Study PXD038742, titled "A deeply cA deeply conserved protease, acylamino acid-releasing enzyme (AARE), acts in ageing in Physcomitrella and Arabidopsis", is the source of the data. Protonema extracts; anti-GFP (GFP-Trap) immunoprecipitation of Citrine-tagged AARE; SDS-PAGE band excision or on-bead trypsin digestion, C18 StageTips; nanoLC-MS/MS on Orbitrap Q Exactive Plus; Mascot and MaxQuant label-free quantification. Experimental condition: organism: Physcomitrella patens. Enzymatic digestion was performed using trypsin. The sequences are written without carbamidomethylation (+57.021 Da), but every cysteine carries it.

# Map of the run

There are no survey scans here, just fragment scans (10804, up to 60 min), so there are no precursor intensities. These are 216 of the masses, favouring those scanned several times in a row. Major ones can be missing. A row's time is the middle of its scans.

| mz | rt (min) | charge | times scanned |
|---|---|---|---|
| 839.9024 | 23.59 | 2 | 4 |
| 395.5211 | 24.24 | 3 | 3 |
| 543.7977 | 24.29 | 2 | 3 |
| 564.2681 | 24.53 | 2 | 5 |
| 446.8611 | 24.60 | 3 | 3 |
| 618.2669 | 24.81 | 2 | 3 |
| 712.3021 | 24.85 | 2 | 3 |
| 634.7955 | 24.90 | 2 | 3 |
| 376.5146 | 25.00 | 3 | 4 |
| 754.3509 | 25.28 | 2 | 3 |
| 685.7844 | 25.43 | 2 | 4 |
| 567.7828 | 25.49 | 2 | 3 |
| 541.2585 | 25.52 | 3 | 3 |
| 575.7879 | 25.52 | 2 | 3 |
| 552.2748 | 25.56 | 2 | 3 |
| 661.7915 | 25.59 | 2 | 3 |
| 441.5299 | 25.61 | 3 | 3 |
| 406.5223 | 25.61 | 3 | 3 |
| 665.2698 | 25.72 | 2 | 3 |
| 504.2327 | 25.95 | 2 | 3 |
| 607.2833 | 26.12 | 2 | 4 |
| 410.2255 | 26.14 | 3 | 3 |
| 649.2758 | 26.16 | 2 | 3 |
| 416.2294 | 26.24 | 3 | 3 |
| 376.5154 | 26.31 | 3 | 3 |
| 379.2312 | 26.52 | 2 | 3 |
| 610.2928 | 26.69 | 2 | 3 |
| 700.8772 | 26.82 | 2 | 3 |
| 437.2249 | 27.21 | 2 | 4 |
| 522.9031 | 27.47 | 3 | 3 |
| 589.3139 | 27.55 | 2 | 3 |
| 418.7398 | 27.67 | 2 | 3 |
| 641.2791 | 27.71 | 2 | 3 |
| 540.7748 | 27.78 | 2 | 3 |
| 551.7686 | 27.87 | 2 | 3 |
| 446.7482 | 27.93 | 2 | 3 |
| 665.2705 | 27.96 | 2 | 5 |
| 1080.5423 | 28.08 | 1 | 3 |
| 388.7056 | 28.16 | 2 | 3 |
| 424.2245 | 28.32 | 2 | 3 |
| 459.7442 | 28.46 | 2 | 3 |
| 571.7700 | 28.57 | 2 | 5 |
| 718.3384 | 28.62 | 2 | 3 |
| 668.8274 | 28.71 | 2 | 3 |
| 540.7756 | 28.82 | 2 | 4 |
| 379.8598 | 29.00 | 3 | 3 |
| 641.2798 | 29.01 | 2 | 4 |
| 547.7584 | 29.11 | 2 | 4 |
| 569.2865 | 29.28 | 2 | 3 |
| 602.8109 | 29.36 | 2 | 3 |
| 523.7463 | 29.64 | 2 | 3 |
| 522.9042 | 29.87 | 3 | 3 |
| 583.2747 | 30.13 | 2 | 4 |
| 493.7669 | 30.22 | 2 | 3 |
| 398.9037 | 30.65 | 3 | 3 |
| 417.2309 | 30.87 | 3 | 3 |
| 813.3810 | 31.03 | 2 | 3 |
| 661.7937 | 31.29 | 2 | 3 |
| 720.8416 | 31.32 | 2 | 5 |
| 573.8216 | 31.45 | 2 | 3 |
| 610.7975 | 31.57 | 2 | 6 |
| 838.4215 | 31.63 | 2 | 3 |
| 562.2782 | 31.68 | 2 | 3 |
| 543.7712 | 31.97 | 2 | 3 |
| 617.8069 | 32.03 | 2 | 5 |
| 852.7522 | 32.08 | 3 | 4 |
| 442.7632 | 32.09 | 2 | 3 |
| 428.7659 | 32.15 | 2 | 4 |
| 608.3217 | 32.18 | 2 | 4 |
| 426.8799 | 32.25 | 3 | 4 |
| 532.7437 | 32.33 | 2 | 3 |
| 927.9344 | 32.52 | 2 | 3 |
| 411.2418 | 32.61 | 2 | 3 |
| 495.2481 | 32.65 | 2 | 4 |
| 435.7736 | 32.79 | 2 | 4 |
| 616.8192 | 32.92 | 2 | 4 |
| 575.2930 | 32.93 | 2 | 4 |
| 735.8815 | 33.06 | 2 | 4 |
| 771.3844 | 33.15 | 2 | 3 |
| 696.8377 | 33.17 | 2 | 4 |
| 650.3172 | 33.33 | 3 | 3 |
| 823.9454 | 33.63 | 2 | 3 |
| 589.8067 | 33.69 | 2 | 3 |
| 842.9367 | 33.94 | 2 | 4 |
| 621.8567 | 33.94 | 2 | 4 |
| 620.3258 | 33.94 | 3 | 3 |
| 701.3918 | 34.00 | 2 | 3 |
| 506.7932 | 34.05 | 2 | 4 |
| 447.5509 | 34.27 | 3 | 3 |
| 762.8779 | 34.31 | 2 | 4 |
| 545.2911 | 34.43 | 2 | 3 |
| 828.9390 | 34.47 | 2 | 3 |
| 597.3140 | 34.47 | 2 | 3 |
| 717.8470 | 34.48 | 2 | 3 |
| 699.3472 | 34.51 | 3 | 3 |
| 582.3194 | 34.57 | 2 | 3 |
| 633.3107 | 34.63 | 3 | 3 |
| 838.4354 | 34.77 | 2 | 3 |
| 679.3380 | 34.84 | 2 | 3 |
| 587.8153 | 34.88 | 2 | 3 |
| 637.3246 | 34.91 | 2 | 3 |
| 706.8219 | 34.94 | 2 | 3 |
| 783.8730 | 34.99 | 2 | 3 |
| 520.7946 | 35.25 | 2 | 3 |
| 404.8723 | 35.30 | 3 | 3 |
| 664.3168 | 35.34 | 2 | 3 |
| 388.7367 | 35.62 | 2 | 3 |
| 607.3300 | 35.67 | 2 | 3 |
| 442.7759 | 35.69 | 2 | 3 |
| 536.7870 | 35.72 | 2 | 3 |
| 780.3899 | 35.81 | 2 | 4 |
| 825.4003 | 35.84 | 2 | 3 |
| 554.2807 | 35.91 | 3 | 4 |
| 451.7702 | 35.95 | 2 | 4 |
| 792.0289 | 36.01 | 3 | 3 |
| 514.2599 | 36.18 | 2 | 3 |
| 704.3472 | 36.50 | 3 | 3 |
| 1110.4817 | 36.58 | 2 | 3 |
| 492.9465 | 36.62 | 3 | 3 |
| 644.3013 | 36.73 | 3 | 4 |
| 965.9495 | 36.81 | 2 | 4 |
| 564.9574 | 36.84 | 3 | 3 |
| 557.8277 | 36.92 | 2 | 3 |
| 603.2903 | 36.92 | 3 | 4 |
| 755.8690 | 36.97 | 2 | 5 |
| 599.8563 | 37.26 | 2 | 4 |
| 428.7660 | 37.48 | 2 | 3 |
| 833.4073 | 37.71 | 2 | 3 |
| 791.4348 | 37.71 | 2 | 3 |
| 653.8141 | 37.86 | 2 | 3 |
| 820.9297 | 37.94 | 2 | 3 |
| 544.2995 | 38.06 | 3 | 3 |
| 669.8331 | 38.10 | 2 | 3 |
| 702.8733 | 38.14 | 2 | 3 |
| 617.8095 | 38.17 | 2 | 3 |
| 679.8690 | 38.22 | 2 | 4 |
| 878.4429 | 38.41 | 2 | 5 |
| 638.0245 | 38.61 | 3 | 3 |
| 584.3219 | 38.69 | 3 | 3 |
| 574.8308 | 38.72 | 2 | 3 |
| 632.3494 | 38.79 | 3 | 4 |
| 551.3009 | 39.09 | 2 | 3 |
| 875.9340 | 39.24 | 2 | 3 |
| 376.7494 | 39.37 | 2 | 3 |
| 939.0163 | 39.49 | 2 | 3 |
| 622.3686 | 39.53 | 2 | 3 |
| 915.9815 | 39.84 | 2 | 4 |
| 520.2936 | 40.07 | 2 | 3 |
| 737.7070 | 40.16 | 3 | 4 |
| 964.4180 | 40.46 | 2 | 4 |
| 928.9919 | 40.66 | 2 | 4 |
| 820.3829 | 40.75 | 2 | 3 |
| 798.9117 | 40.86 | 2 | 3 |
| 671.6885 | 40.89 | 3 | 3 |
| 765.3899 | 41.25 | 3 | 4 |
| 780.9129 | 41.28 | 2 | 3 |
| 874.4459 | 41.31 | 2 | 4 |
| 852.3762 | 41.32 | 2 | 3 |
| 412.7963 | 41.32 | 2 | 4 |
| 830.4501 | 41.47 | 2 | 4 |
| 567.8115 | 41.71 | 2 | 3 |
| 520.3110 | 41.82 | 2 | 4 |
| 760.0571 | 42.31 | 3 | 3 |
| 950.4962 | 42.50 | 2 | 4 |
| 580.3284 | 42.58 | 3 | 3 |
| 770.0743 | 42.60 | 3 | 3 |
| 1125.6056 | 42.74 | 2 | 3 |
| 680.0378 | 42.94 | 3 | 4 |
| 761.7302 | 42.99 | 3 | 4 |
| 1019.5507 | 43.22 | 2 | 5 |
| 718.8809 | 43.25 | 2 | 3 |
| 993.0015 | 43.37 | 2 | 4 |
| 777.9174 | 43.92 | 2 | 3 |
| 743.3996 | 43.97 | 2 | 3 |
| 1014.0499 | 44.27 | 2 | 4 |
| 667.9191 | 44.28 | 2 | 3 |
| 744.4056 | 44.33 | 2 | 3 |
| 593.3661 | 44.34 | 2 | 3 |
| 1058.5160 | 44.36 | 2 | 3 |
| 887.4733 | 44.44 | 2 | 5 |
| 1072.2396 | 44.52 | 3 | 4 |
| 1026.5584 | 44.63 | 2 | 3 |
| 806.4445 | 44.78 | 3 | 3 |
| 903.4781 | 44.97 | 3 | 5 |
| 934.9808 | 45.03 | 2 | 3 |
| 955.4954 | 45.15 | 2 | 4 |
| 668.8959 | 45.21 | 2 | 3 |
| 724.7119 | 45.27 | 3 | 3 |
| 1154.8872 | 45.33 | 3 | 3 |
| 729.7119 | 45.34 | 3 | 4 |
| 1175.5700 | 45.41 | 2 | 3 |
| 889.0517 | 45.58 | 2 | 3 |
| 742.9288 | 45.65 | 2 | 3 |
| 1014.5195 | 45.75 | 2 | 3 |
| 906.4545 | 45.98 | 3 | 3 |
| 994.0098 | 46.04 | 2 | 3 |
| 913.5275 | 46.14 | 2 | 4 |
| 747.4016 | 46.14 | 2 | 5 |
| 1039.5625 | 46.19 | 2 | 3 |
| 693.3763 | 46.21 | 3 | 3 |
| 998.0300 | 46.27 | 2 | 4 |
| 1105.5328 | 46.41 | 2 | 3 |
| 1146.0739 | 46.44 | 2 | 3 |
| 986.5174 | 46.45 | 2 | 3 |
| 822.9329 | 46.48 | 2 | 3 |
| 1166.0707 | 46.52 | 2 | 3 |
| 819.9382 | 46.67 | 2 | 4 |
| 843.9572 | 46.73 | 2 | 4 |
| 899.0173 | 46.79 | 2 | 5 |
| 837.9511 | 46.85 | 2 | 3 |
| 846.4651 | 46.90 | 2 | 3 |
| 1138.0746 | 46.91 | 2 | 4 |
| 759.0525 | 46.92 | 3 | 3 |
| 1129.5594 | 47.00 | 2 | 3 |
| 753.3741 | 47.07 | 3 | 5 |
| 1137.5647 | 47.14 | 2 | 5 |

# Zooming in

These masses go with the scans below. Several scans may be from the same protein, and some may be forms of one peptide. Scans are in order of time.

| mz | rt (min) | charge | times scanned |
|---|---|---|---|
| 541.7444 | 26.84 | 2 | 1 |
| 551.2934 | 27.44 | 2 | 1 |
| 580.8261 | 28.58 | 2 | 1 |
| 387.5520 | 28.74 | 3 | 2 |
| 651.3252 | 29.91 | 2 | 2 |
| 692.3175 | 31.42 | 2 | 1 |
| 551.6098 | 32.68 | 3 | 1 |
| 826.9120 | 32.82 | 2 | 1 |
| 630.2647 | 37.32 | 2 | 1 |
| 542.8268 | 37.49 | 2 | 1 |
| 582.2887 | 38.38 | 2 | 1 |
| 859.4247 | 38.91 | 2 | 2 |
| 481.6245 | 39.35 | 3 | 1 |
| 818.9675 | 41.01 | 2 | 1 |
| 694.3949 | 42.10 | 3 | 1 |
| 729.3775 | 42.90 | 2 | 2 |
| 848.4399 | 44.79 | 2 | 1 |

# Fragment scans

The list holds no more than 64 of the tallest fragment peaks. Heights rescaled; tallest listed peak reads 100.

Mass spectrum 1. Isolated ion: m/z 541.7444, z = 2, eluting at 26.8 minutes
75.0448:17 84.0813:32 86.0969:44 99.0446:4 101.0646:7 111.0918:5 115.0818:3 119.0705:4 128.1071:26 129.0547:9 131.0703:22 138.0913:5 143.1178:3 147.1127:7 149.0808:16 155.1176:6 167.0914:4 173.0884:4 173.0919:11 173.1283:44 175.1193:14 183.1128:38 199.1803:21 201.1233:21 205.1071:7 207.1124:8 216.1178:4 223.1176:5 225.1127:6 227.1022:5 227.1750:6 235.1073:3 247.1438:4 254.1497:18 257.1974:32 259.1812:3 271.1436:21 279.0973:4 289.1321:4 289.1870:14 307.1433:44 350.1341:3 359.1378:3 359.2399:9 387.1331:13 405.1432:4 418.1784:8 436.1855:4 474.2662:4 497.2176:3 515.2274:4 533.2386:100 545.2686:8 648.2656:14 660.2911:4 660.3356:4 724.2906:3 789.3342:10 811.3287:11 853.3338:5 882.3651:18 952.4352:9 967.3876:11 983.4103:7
Marked peaks:
- 147.1127: y1
- 307.1433: y2
- 436.1855: y3
- 533.2386: y4
- 648.2656: y5
- 811.3287: y6
- 882.3651: y7
- 983.4103: y8
- 201.1233: b2
- 289.1321: y2-H2O
- 418.1784: y3-H2O
- 515.2274: y4-H2O
- 183.1128: b2-H2O
- 254.1497: b3-H2O
- 173.1283: a2
- 173.0919: internal TA
- 207.1124: internal AY-CO
- 227.1022: internal PE
- 235.1073: internal AY
- 279.0973: internal YD
- 350.1341: internal AYD
- 387.1331: internal PEC
- 84.0813: immonium K-NH3
Match: VTAYDPECK, very high
Probably co-isolated: KYEADDLAR, 2+, precursor 540.77. Ions: y1 175.1193, y3 359.2399, y4 474.2662, y6 660.3356, y8 952.4352

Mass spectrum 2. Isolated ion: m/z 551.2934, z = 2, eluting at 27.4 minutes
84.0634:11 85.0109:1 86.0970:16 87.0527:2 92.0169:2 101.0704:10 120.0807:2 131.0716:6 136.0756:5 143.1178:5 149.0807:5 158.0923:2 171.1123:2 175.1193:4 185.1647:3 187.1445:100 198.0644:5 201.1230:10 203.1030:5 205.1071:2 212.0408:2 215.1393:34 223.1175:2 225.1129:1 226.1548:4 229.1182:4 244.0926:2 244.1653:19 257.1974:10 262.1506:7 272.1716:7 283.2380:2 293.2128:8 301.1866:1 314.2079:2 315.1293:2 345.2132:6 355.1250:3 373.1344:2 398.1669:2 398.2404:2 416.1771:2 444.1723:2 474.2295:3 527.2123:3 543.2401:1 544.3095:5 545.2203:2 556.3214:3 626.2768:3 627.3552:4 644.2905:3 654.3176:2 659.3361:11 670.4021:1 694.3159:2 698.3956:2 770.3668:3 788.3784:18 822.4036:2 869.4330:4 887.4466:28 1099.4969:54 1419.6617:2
Marked peaks:
- 244.1653: y2
- 345.2132: y3
- 544.3095: y5
- 659.3361: y6
- 788.3784: y7
- 887.4466: y8
- 215.1393: b2
- 314.2079: b3
- 226.1548: y2-H2O
- 398.2404: y4-H2O
- 770.3668: y7-H2O
- 869.4330: y8-H2O
- 187.1445: a2
- 201.1230: internal VE-CO
- 229.1182: internal VE
- 244.0926: internal DQ
- 315.1293: internal DQA
- 355.1250: internal EDQ-H2O
- 373.1344: internal EDQ
- 416.1771: internal DQAT
- 444.1723: internal EDQA
- 86.0970: immonium L/I
- 101.0704: immonium Q
Match: TLVEDQATPK, very high

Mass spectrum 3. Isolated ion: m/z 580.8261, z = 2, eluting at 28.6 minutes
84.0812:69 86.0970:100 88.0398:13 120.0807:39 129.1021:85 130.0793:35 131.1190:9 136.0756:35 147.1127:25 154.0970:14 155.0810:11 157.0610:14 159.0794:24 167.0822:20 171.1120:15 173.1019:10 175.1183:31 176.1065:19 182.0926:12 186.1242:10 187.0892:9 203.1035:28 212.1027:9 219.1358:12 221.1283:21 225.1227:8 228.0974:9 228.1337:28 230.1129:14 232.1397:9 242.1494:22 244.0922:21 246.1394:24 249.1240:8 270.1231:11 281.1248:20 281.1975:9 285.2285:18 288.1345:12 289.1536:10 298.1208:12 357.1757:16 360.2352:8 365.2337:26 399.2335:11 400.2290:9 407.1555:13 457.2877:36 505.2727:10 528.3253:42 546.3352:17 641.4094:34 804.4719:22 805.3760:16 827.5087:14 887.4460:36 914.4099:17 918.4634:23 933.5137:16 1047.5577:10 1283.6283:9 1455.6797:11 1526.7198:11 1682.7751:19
Marked peaks:
- 147.1127: y1
- 360.2352: y3
- 457.2877: y4
- 528.3253: y5
- 641.4094: y6
- 804.4719: y7
- 933.5137: y8
- 1047.5577: y9
- 228.1337: b2
- 357.1757: b3
- 129.1021: y1-H2O
- 407.1555: internal NEY
- 84.0812: immonium K-NH3
- 86.0970: immonium L/I
- 136.0756: immonium Y
Match: INEYLAPGRK, very high

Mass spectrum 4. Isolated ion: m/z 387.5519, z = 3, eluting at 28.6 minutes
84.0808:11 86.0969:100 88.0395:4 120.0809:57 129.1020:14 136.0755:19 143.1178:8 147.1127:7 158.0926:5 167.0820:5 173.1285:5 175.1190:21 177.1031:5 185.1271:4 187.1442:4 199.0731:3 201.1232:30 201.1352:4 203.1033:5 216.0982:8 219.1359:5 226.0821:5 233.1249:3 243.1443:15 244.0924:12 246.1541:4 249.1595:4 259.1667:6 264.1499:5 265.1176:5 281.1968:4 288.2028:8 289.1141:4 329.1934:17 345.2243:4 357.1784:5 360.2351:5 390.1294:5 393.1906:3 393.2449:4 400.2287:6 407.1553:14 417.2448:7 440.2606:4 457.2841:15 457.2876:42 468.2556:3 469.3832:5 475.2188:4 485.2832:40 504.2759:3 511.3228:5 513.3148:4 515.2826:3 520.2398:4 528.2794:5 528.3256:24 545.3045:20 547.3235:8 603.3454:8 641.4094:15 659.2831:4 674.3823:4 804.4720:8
The same neutral mass as scan 3, at another charge and at about the same time. Shared peaks include scan 3's b3, y1, y3, y4, y5, y6 and y7.
Marked peaks:
- 147.1127: y1
- 360.2351: y3
- 457.2876: y4
- 528.3256: y5
- 641.4094: y6
- 804.4720: y7
- 357.1784: b3
- 520.2398: b4
- 129.1020: y1-H2O
- 440.2606: y4-NH3
- 515.2826: y9-H2O²⁺
- 407.1553: internal NEY
- 84.0808: immonium K-NH3
- 86.0969: immonium L/I
- 136.0755: immonium Y
Match: INEYLAPGRK, very high

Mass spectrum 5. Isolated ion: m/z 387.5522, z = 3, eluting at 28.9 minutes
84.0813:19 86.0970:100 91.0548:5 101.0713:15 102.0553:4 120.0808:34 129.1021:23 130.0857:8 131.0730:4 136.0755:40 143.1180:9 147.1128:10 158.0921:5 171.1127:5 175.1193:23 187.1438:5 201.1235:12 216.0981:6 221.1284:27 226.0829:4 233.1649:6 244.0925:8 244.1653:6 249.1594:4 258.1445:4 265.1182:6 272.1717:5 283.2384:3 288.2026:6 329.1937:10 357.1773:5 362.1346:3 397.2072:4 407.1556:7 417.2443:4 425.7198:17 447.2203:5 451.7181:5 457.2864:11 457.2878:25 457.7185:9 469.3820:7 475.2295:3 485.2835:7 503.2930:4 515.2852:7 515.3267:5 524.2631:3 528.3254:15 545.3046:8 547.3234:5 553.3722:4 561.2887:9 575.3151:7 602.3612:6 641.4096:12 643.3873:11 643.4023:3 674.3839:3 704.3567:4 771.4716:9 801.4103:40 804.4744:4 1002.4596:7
Same precursor as scan 4 and at about the same time. Shared peaks include that scan's b3, y1, y4, y5, y6 and y7.
Marked peaks:
- 147.1128: y1
- 457.2878: y4
- 528.3254: y5
- 641.4096: y6
- 804.4744: y7
- 357.1773: b3
- 704.3567: b6
- 801.4103: b7
- 129.1021: y1-H2O
- 130.0857: y1-NH3
- 407.1556: internal NEY
- 84.0813: immonium K-NH3
- 86.0970: immonium L/I
- 102.0553: immonium E
- 136.0755: immonium Y
Match: INEYLAPGRK, very high

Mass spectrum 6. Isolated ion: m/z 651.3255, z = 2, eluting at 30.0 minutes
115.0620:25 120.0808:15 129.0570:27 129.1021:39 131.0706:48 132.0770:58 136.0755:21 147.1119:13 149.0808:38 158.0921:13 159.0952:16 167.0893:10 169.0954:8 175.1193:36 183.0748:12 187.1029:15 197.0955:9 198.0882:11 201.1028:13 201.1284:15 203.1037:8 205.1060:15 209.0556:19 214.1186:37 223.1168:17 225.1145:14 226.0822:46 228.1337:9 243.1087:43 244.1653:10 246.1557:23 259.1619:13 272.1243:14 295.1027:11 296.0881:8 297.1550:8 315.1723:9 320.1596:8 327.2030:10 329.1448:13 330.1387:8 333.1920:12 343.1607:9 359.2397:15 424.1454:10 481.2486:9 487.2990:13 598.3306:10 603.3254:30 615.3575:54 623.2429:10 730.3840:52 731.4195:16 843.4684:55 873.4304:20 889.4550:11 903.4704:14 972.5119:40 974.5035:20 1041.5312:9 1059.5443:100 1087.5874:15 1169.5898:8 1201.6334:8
Marked peaks:
- 175.1193: y1
- 246.1557: y2
- 359.2397: y3
- 487.2990: y4
- 615.3575: y5
- 730.3840: y6
- 843.4684: y7
- 972.5119: y8
- 1059.5443: y9
- 243.1087: b2
- 330.1387: b3
- 158.0921: y1-NH3
- 598.3306: y5-NH3
- 1041.5312: y9-H2O
- 1169.5898: y10-H2O
- 226.0822: b2-NH3
Match: NQSELDQQLAR, very high

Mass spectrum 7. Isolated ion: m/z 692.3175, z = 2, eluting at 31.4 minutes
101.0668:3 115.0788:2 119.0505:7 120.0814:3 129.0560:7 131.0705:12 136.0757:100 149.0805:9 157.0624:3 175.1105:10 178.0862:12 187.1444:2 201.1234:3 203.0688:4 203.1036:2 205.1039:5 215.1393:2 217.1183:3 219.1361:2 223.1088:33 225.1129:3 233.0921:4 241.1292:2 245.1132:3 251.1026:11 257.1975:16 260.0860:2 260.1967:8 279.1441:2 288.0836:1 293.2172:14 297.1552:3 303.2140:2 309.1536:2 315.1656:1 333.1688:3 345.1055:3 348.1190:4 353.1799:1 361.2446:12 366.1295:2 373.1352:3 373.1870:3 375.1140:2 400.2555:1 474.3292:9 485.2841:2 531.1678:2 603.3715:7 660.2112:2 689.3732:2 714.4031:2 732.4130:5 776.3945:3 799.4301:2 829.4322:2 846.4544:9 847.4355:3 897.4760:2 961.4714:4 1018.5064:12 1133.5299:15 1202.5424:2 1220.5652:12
Marked peaks:
- 260.1967: y2
- 361.2446: y3
- 474.3292: y4
- 603.3715: y5
- 732.4130: y6
- 846.4544: y7
- 1018.5064: y9
- 1133.5299: y10
- 1220.5652: y11
- 251.1026: b2
- 366.1295: b3
- 714.4031: y6-H2O
- 829.4322: y7-NH3
- 1202.5424: y11-H2O
- 233.0921: b2-H2O
- 348.1190: b3-H2O
- 223.1088: a2
- 187.1444: internal LT-CO
- 215.1393: internal LT
- 260.0860: internal SDG
- 288.0836: internal DGD
- 373.1352: internal NEE
- 375.1140: internal SDGD
- 136.0757: immonium Y
Match: YSDGDNEELTLK, very high

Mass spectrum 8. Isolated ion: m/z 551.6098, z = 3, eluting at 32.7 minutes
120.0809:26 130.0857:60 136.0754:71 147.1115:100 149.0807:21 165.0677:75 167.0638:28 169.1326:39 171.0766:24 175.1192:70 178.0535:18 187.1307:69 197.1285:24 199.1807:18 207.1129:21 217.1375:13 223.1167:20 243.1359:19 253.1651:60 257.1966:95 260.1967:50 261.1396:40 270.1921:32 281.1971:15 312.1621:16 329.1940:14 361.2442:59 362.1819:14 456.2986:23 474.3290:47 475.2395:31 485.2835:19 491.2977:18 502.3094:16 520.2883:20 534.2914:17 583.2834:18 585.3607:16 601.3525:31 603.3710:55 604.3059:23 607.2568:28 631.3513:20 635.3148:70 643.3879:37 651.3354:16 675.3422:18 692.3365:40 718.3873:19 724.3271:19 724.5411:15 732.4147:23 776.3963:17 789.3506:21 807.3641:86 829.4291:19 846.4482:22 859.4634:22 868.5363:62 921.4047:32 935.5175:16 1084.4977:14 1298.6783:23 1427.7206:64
Compared with scan 7, this peptide measures about 269.19 Da heavier. The peaks in common include scan 7's y2, y3, y4, y5, y6 and y7. Shifted by that mass: that scan's b2 to 520.2883 (b4 here), b3 to 635.3148 (b5 here).
Marked peaks:
- 147.1115: y1
- 260.1967: y2
- 361.2442: y3
- 474.3290: y4
- 603.3710: y5
- 732.4147: y6
- 846.4482: y7
- 270.1921: b2
- 520.2883: b4
- 635.3148: b5
- 692.3365: b6
- 807.3641: b7
- 921.4047: b8
- 130.0857: y1-NH3
- 585.3607: y5-H2O
- 829.4291: y7-NH3
- 253.1651: b2-NH3
- 789.3506: b7-H2O
- 243.1359: internal EL
- 136.0754: immonium Y
Match: IRYSDGDNEELTLK, very high

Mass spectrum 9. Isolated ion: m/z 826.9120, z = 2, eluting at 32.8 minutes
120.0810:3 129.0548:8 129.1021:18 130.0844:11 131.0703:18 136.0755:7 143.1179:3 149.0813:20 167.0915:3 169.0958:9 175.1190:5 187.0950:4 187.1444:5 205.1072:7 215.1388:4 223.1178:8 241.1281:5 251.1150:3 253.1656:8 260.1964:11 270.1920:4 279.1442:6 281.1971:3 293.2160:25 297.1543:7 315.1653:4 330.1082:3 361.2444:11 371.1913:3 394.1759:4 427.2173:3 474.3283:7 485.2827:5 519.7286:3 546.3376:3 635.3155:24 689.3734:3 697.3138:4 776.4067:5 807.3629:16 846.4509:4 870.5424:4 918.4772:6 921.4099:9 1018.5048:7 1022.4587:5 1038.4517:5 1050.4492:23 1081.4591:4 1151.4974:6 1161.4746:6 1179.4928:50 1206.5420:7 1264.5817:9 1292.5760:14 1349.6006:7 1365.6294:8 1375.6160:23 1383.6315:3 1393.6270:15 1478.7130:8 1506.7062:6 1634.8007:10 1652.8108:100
The same neutral mass as scan 8, in a different charge state and at about the same time. The peaks in common include scan 8's b2, b5, b7, b8, y2, y3, y4 and y7.
Marked peaks:
- 260.1964: y2
- 361.2444: y3
- 474.3283: y4
- 846.4509: y7
- 1018.5048: y9
- 1383.6315: y12
- 270.1920: b2
- 635.3155: b5
- 807.3629: b7
- 921.4099: b8
- 1050.4492: b9
- 1179.4928: b10
- 1292.5760: b11
- 1393.6270: b12
- 697.3138: b12²⁺
- 1506.7062: b13
- 129.1021: y1-H2O
- 130.0844: y1-NH3
- 1365.6294: y12-H2O
- 253.1656: b2-NH3
- 1161.4746: b10-H2O
- 1375.6160: b12-H2O
- 1022.4587: a9
- 1151.4974: a10
- 1264.5817: a11
- 1478.7130: a13
- 1652.8108: prec
- 187.1444: internal LT-CO
- 215.1388: internal LT
- 136.0755: immonium Y
Match: IRYSDGDNEELTLK, very high

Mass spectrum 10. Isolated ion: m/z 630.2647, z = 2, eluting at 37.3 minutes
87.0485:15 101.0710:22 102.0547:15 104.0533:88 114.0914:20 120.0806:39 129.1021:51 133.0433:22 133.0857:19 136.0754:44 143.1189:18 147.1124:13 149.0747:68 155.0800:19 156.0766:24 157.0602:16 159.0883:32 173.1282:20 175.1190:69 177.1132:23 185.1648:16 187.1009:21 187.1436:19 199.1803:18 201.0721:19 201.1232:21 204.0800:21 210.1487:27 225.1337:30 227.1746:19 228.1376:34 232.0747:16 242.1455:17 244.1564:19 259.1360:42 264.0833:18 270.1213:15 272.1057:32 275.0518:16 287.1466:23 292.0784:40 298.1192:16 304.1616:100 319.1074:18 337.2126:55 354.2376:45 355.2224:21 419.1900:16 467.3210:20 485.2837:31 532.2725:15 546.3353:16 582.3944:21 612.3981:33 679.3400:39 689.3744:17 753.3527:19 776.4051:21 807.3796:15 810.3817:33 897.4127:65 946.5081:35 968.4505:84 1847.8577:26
Marked peaks:
- 175.1190: y1
- 304.1616: y2
- 419.1900: y3
- 532.2725: y4
- 679.3400: y5
- 810.3817: y6
- 897.4127: y7
- 968.4505: y8
- 292.0784: b2
- 264.0833: a2
- 319.1074: internal CAS
- 102.0547: immonium E
- 104.0533: immonium M
- 120.0806: immonium F
- 133.0433: immonium C(cam)
Match: MCASMFIDER, very high

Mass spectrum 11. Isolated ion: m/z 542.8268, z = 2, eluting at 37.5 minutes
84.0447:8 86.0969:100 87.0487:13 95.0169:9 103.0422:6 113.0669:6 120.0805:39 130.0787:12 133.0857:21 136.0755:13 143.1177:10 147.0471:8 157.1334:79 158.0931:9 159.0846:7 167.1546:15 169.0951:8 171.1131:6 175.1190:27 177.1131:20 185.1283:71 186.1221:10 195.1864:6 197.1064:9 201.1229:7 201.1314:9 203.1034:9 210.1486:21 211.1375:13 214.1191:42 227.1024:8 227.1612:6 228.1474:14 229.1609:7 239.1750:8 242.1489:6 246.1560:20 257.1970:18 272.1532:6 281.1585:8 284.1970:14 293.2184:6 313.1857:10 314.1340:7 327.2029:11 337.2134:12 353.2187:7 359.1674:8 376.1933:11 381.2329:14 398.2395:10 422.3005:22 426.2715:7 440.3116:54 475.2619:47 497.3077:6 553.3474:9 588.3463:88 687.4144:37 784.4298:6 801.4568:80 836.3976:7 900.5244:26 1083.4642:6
Marked peaks:
- 175.1190: y1
- 376.1933: y3
- 475.2619: y4
- 588.3463: y5
- 687.4144: y6
- 801.4568: y7
- 900.5244: y8
- 185.1283: b2
- 284.1970: b3
- 398.2395: b4
- 497.3077: b5
- 158.0931: y1-NH3
- 359.1674: y3-NH3
- 784.4298: y7-NH3
- 157.1334: a2
- 186.1221: internal VN-CO
- 214.1191: internal VN
- 313.1857: internal VNV
- 327.2029: internal LVN
- 426.2715: internal LVNV
- 86.0969: immonium L/I
Match: ALVNVIVNSR, very high

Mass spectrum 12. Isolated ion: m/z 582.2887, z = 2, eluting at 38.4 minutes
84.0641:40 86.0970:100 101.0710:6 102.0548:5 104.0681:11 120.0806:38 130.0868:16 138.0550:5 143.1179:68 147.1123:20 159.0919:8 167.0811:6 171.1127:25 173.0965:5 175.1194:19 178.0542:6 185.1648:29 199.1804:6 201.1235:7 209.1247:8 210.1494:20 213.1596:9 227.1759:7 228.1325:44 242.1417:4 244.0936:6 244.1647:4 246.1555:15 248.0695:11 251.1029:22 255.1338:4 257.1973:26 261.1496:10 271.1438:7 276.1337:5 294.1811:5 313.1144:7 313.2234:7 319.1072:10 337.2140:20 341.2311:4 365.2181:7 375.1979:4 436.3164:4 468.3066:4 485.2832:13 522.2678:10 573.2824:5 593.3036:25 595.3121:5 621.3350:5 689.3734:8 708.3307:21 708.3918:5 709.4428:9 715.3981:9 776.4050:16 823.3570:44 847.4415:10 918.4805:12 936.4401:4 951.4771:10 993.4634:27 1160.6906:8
Marked peaks:
- 175.1194: y1
- 246.1555: y2
- 375.1979: y3
- 522.2678: y4
- 593.3036: y5
- 708.3307: y6
- 823.3570: y7
- 936.4401: y8
- 993.4634: y9
- 171.1127: b2
- 228.1325: b3
- 143.1179: a2
- 573.2824: prec-H2O²⁺
- 86.0970: immonium L/I
- 102.0548: immonium E
- 120.0806: immonium F
Match: GLGLDDAFEAR, very high

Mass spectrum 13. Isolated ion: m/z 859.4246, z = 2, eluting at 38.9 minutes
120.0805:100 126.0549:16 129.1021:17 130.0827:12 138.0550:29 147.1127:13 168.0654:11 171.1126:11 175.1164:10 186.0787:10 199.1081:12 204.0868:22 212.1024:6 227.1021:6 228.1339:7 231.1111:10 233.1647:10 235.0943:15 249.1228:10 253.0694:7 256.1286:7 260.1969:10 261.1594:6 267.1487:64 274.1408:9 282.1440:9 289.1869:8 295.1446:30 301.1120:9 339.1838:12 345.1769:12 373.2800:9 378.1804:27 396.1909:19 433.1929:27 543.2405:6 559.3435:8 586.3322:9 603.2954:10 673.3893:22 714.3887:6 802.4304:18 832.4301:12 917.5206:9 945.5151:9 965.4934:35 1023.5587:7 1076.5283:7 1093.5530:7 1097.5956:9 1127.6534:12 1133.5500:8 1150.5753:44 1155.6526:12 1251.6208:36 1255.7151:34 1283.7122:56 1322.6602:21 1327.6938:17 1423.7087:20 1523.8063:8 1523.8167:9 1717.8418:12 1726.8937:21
Marked peaks:
- 147.1127: y1
- 260.1969: y2
- 373.2800: y3
- 559.3435: y5
- 673.3893: y6
- 802.4304: y7
- 965.4934: y8
- 1093.5530: y9
- 1150.5753: y10
- 1251.6208: y11
- 1322.6602: y12
- 1423.7087: y13
- 295.1446: b2
- 396.1909: b3
- 129.1021: y1-H2O
- 1076.5283: y9-NH3
- 1133.5500: y10-NH3
- 378.1804: b3-H2O
- 267.1487: a2
- 1717.8418: prec
- 231.1111: internal FT-H2O
- 249.1228: internal FT
- 256.1286: internal TAT-H2O
- 274.1408: internal TAT
- 301.1120: internal ENG
- 120.0805: immonium F
Match: FFTATGQYENGELLK, very high

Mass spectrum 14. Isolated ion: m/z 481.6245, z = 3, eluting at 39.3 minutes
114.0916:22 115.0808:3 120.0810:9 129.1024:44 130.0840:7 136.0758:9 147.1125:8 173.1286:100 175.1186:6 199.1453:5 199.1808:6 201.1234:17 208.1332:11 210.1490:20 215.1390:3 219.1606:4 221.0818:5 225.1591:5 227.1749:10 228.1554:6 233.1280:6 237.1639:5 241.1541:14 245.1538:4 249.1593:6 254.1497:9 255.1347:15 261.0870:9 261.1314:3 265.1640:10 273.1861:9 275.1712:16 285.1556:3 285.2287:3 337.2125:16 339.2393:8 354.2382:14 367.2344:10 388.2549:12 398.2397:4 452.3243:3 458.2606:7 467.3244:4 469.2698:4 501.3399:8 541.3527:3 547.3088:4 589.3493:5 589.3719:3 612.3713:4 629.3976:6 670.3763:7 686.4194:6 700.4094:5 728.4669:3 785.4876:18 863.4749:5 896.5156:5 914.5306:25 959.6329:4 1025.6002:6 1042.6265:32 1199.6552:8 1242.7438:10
Marked peaks:
- 147.1125: y1
- 275.1712: y3
- 388.2549: y4
- 501.3399: y5
- 629.3976: y6
- 728.4669: y7
- 785.4876: y8
- 914.5306: y9
- 1042.6265: y10
- 1242.7438: y12
- 201.1234: b2
- 129.1024: y1-H2O
- 130.0840: y1-NH3
- 612.3713: y6-NH3
- 896.5156: y9-H2O
- 1025.6002: y10-NH3
- 173.1286: a2
- 199.1808: internal LI-CO
- 227.1749: internal LI
- 285.1556: internal GVQ
- 398.2397: internal GVQL
- 458.2606: internal SLKE
Match: SLSLKEGVQLIGAK, very high

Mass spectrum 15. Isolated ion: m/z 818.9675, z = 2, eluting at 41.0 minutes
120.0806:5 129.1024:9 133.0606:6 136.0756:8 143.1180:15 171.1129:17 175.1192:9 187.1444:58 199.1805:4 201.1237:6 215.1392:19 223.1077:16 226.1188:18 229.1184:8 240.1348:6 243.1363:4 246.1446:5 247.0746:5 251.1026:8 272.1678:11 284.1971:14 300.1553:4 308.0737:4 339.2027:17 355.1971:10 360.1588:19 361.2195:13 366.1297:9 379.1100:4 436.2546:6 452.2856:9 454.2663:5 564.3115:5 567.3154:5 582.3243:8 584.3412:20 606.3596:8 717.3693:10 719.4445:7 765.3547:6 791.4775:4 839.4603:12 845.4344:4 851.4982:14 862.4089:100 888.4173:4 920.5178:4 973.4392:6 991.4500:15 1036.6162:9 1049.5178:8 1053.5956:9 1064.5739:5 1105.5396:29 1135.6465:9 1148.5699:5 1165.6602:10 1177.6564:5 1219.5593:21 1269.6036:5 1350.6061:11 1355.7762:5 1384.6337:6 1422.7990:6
Marked peaks:
- 133.0606: y1
- 246.1446: y2
- 584.3412: y5
- 851.4982: y8
- 1036.6162: y10
- 1165.6602: y11
- 1422.7990: y14
- 215.1392: b2
- 1053.5956: b11
- 229.1184: y2-NH3
- 567.3154: y5-NH3
- 355.1971: b4-H2O
- 454.2663: b5-H2O
- 187.1444: a2
- 339.2027: internal LPQ
- 452.2856: internal LPQL
- 606.3596: internal PGLPQL
Match: TIGTVEGKPGLPQLLN, high

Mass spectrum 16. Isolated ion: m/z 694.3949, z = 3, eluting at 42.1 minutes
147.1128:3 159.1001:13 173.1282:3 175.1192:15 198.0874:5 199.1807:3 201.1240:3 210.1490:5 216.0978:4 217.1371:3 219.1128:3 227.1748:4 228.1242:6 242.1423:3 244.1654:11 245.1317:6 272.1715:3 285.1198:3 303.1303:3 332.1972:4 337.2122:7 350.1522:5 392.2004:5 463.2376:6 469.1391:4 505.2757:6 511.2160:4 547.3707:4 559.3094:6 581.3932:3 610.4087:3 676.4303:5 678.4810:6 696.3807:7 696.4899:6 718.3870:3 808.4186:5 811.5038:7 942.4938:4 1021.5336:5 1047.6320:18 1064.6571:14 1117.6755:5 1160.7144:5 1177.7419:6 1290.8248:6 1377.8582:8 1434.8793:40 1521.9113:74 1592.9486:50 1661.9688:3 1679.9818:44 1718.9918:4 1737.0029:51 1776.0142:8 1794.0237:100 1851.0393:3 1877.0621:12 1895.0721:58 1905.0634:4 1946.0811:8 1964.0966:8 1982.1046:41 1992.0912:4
Marked peaks:
- 175.1192: y1
- 811.5038: y7
- 1064.6571: y9
- 1177.7419: y10
- 1290.8248: y11
- 1377.8582: y12
- 1434.8793: y13
- 1521.9113: y14
- 1592.9486: y15
- 1679.9818: y16
- 1737.0029: y17
- 1794.0237: y18
- 1895.0721: y19
- 1982.1046: y20
- 1047.6320: y9-NH3
- 1160.7144: y10-NH3
- 1661.9688: y16-H2O
- 1718.9918: y17-H2O
- 1776.0142: y18-H2O
- 1877.0621: y19-H2O
- 1964.0966: y20-H2O
- 173.1282: internal SI-CO
- 198.0874: internal TGG-H2O
- 199.1807: internal II-CO
- 201.1240: internal SI
- 216.0978: internal TGG
- 227.1748: internal II
- 303.1303: internal STGG
Match: VSTGGSASGSIIPRPAILLER, very high

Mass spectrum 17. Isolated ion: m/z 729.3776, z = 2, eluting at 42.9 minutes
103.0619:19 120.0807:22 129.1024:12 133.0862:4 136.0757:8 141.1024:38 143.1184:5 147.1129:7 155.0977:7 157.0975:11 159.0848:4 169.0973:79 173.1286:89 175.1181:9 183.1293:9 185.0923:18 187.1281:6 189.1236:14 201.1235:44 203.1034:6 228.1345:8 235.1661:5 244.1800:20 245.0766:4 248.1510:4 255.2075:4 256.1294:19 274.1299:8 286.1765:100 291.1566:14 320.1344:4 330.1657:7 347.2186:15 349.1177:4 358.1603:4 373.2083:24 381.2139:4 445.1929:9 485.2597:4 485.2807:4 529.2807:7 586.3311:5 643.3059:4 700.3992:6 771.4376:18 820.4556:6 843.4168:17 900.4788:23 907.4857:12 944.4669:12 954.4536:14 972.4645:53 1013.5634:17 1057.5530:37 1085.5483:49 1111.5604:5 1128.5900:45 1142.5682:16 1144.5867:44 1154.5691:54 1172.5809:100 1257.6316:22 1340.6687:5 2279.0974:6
Marked peaks:
- 189.1236: y2
- 286.1765: y3
- 373.2083: y4
- 771.4376: y7
- 900.4788: y8
- 1013.5634: y9
- 1128.5900: y10
- 1257.6316: y11
- 201.1235: b2
- 330.1657: b3
- 445.1929: b4
- 843.4168: b7
- 972.4645: b8
- 1085.5483: b9
- 1172.5809: b10
- 1340.6687: b12
- 1111.5604: y10-NH3
- 954.4536: b8-H2O
- 1154.5691: b10-H2O
- 173.1286: a2
- 944.4669: a8
- 1057.5530: a9
- 1144.5867: a10
- 141.1024: internal PA-CO
- 157.0975: internal SP-CO
- 169.0973: internal PA
- 185.0923: internal SP
- 245.0766: internal ED
- 256.1294: internal SPA
- 358.1603: internal LED
Match: SLEDIERELSPAV, very high

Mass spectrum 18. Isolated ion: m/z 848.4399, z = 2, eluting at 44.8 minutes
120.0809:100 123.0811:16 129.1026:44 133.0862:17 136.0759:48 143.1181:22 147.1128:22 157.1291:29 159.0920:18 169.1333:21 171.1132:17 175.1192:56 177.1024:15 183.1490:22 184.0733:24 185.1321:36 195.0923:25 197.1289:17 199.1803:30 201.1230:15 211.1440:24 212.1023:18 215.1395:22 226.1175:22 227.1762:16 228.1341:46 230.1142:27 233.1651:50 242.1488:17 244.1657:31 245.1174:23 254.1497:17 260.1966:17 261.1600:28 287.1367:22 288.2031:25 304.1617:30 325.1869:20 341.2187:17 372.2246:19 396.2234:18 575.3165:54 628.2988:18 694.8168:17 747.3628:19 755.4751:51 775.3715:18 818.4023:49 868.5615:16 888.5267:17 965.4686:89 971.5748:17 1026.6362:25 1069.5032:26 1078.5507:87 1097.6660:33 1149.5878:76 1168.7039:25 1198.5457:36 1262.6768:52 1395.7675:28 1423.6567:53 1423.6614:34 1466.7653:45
Marked peaks:
- 175.1192: y1
- 288.2031: y2
- 575.3165: y5
- 747.3628: y7
- 818.4023: y8
- 965.4686: y9
- 1078.5507: y10
- 1149.5878: y11
- 1262.6768: y12
- 1466.7653: y14
- 230.1142: b2
- 287.1367: b3
- 212.1023: b2-H2O
- 120.0809: immonium F
Match: TQGFLALFAGDTGEIR, very high

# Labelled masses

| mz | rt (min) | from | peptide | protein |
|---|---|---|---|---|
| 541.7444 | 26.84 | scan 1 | VTAYDPECK | Tudor domain-containing protein (A0A7I4AQD9) |
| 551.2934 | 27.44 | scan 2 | TLVEDQATPK | Tudor domain-containing protein (A0A7I4AQD9) |
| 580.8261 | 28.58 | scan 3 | INEYLAPGRK | ATP-grasp domain-containing protein (A0A2K1IK56) |
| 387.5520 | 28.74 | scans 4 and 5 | INEYLAPGRK | ATP-grasp domain-containing protein (A0A2K1IK56) |
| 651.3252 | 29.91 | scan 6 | NQSELDQQLAR | ATP-grasp domain-containing protein (A0A2K1IK56) |
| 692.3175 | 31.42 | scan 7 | YSDGDNEELTLK | Tudor domain-containing protein (A0A7I4AQD9) |
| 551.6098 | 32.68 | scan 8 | IRYSDGDNEELTLK | Tudor domain-containing protein (A0A7I4AQD9) |
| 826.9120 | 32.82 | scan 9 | IRYSDGDNEELTLK | Tudor domain-containing protein (A0A7I4AQD9) |
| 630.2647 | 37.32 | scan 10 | MCASMFIDER | ATP-grasp domain-containing protein (A0A2K1IK56) |
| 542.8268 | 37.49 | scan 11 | ALVNVIVNSR | ATP-grasp domain-containing protein (A0A2K1IK56) |
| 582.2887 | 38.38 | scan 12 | GLGLDDAFEAR | RuvB-like helicase (A9TL22) |
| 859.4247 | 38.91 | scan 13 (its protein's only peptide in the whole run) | FFTATGQYENGELLK | Uncharacterized protein (A0A2K1IZJ7) (rests on one peptide) |
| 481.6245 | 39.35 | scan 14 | SLSLKEGVQLIGAK | Tudor domain-containing protein (A0A7I4AQD9) |
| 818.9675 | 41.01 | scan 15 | TIGTVEGKPGLPQLLN | KOW domain-containing protein (A9T8H7) |
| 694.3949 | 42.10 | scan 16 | VSTGGSASGSIIPRPAILLER | KOW domain-containing protein (A9T8H7) |
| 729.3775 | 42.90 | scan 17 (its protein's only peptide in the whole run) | SLEDIERELSPAV | Major facilitator superfamily (MFS) profile domain-containing protein (A9SWL4) (rests on one peptide) |
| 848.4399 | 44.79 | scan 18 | TQGFLALFAGDTGEIR | RuvB-like helicase (A9TL22) |

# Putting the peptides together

- Scans 1, 2, 7, 8, 9 and 14: 5 peptides of Tudor domain-containing protein (LOC112291746, A0A7I4AQD9, Physcomitrium patens). These scans cover residues 102-110, 296-309, 335-348 and 353-362 of its 425 residues.
- Scans 3, 4, 5, 6, 10 and 11: 4 peptides of ATP-grasp domain-containing protein (PHYPA_028352, A0A2K1IK56, Physcomitrium patens). These scans cover residues 133-142, 147-167 and 367-376 of its 618 residues.
- Scans 12 and 18: 2 peptides of RuvB-like helicase (LOC112291766, A9TL22, Physcomitrium patens). These scans cover residues 27-37 and 252-267 of its 468 residues.
- Scans 15 and 16: 2 peptides of KOW domain-containing protein (LOC112275999, A9T8H7, Physcomitrium patens). These scans cover residues 105-125 and 147-162 of its 162 residues.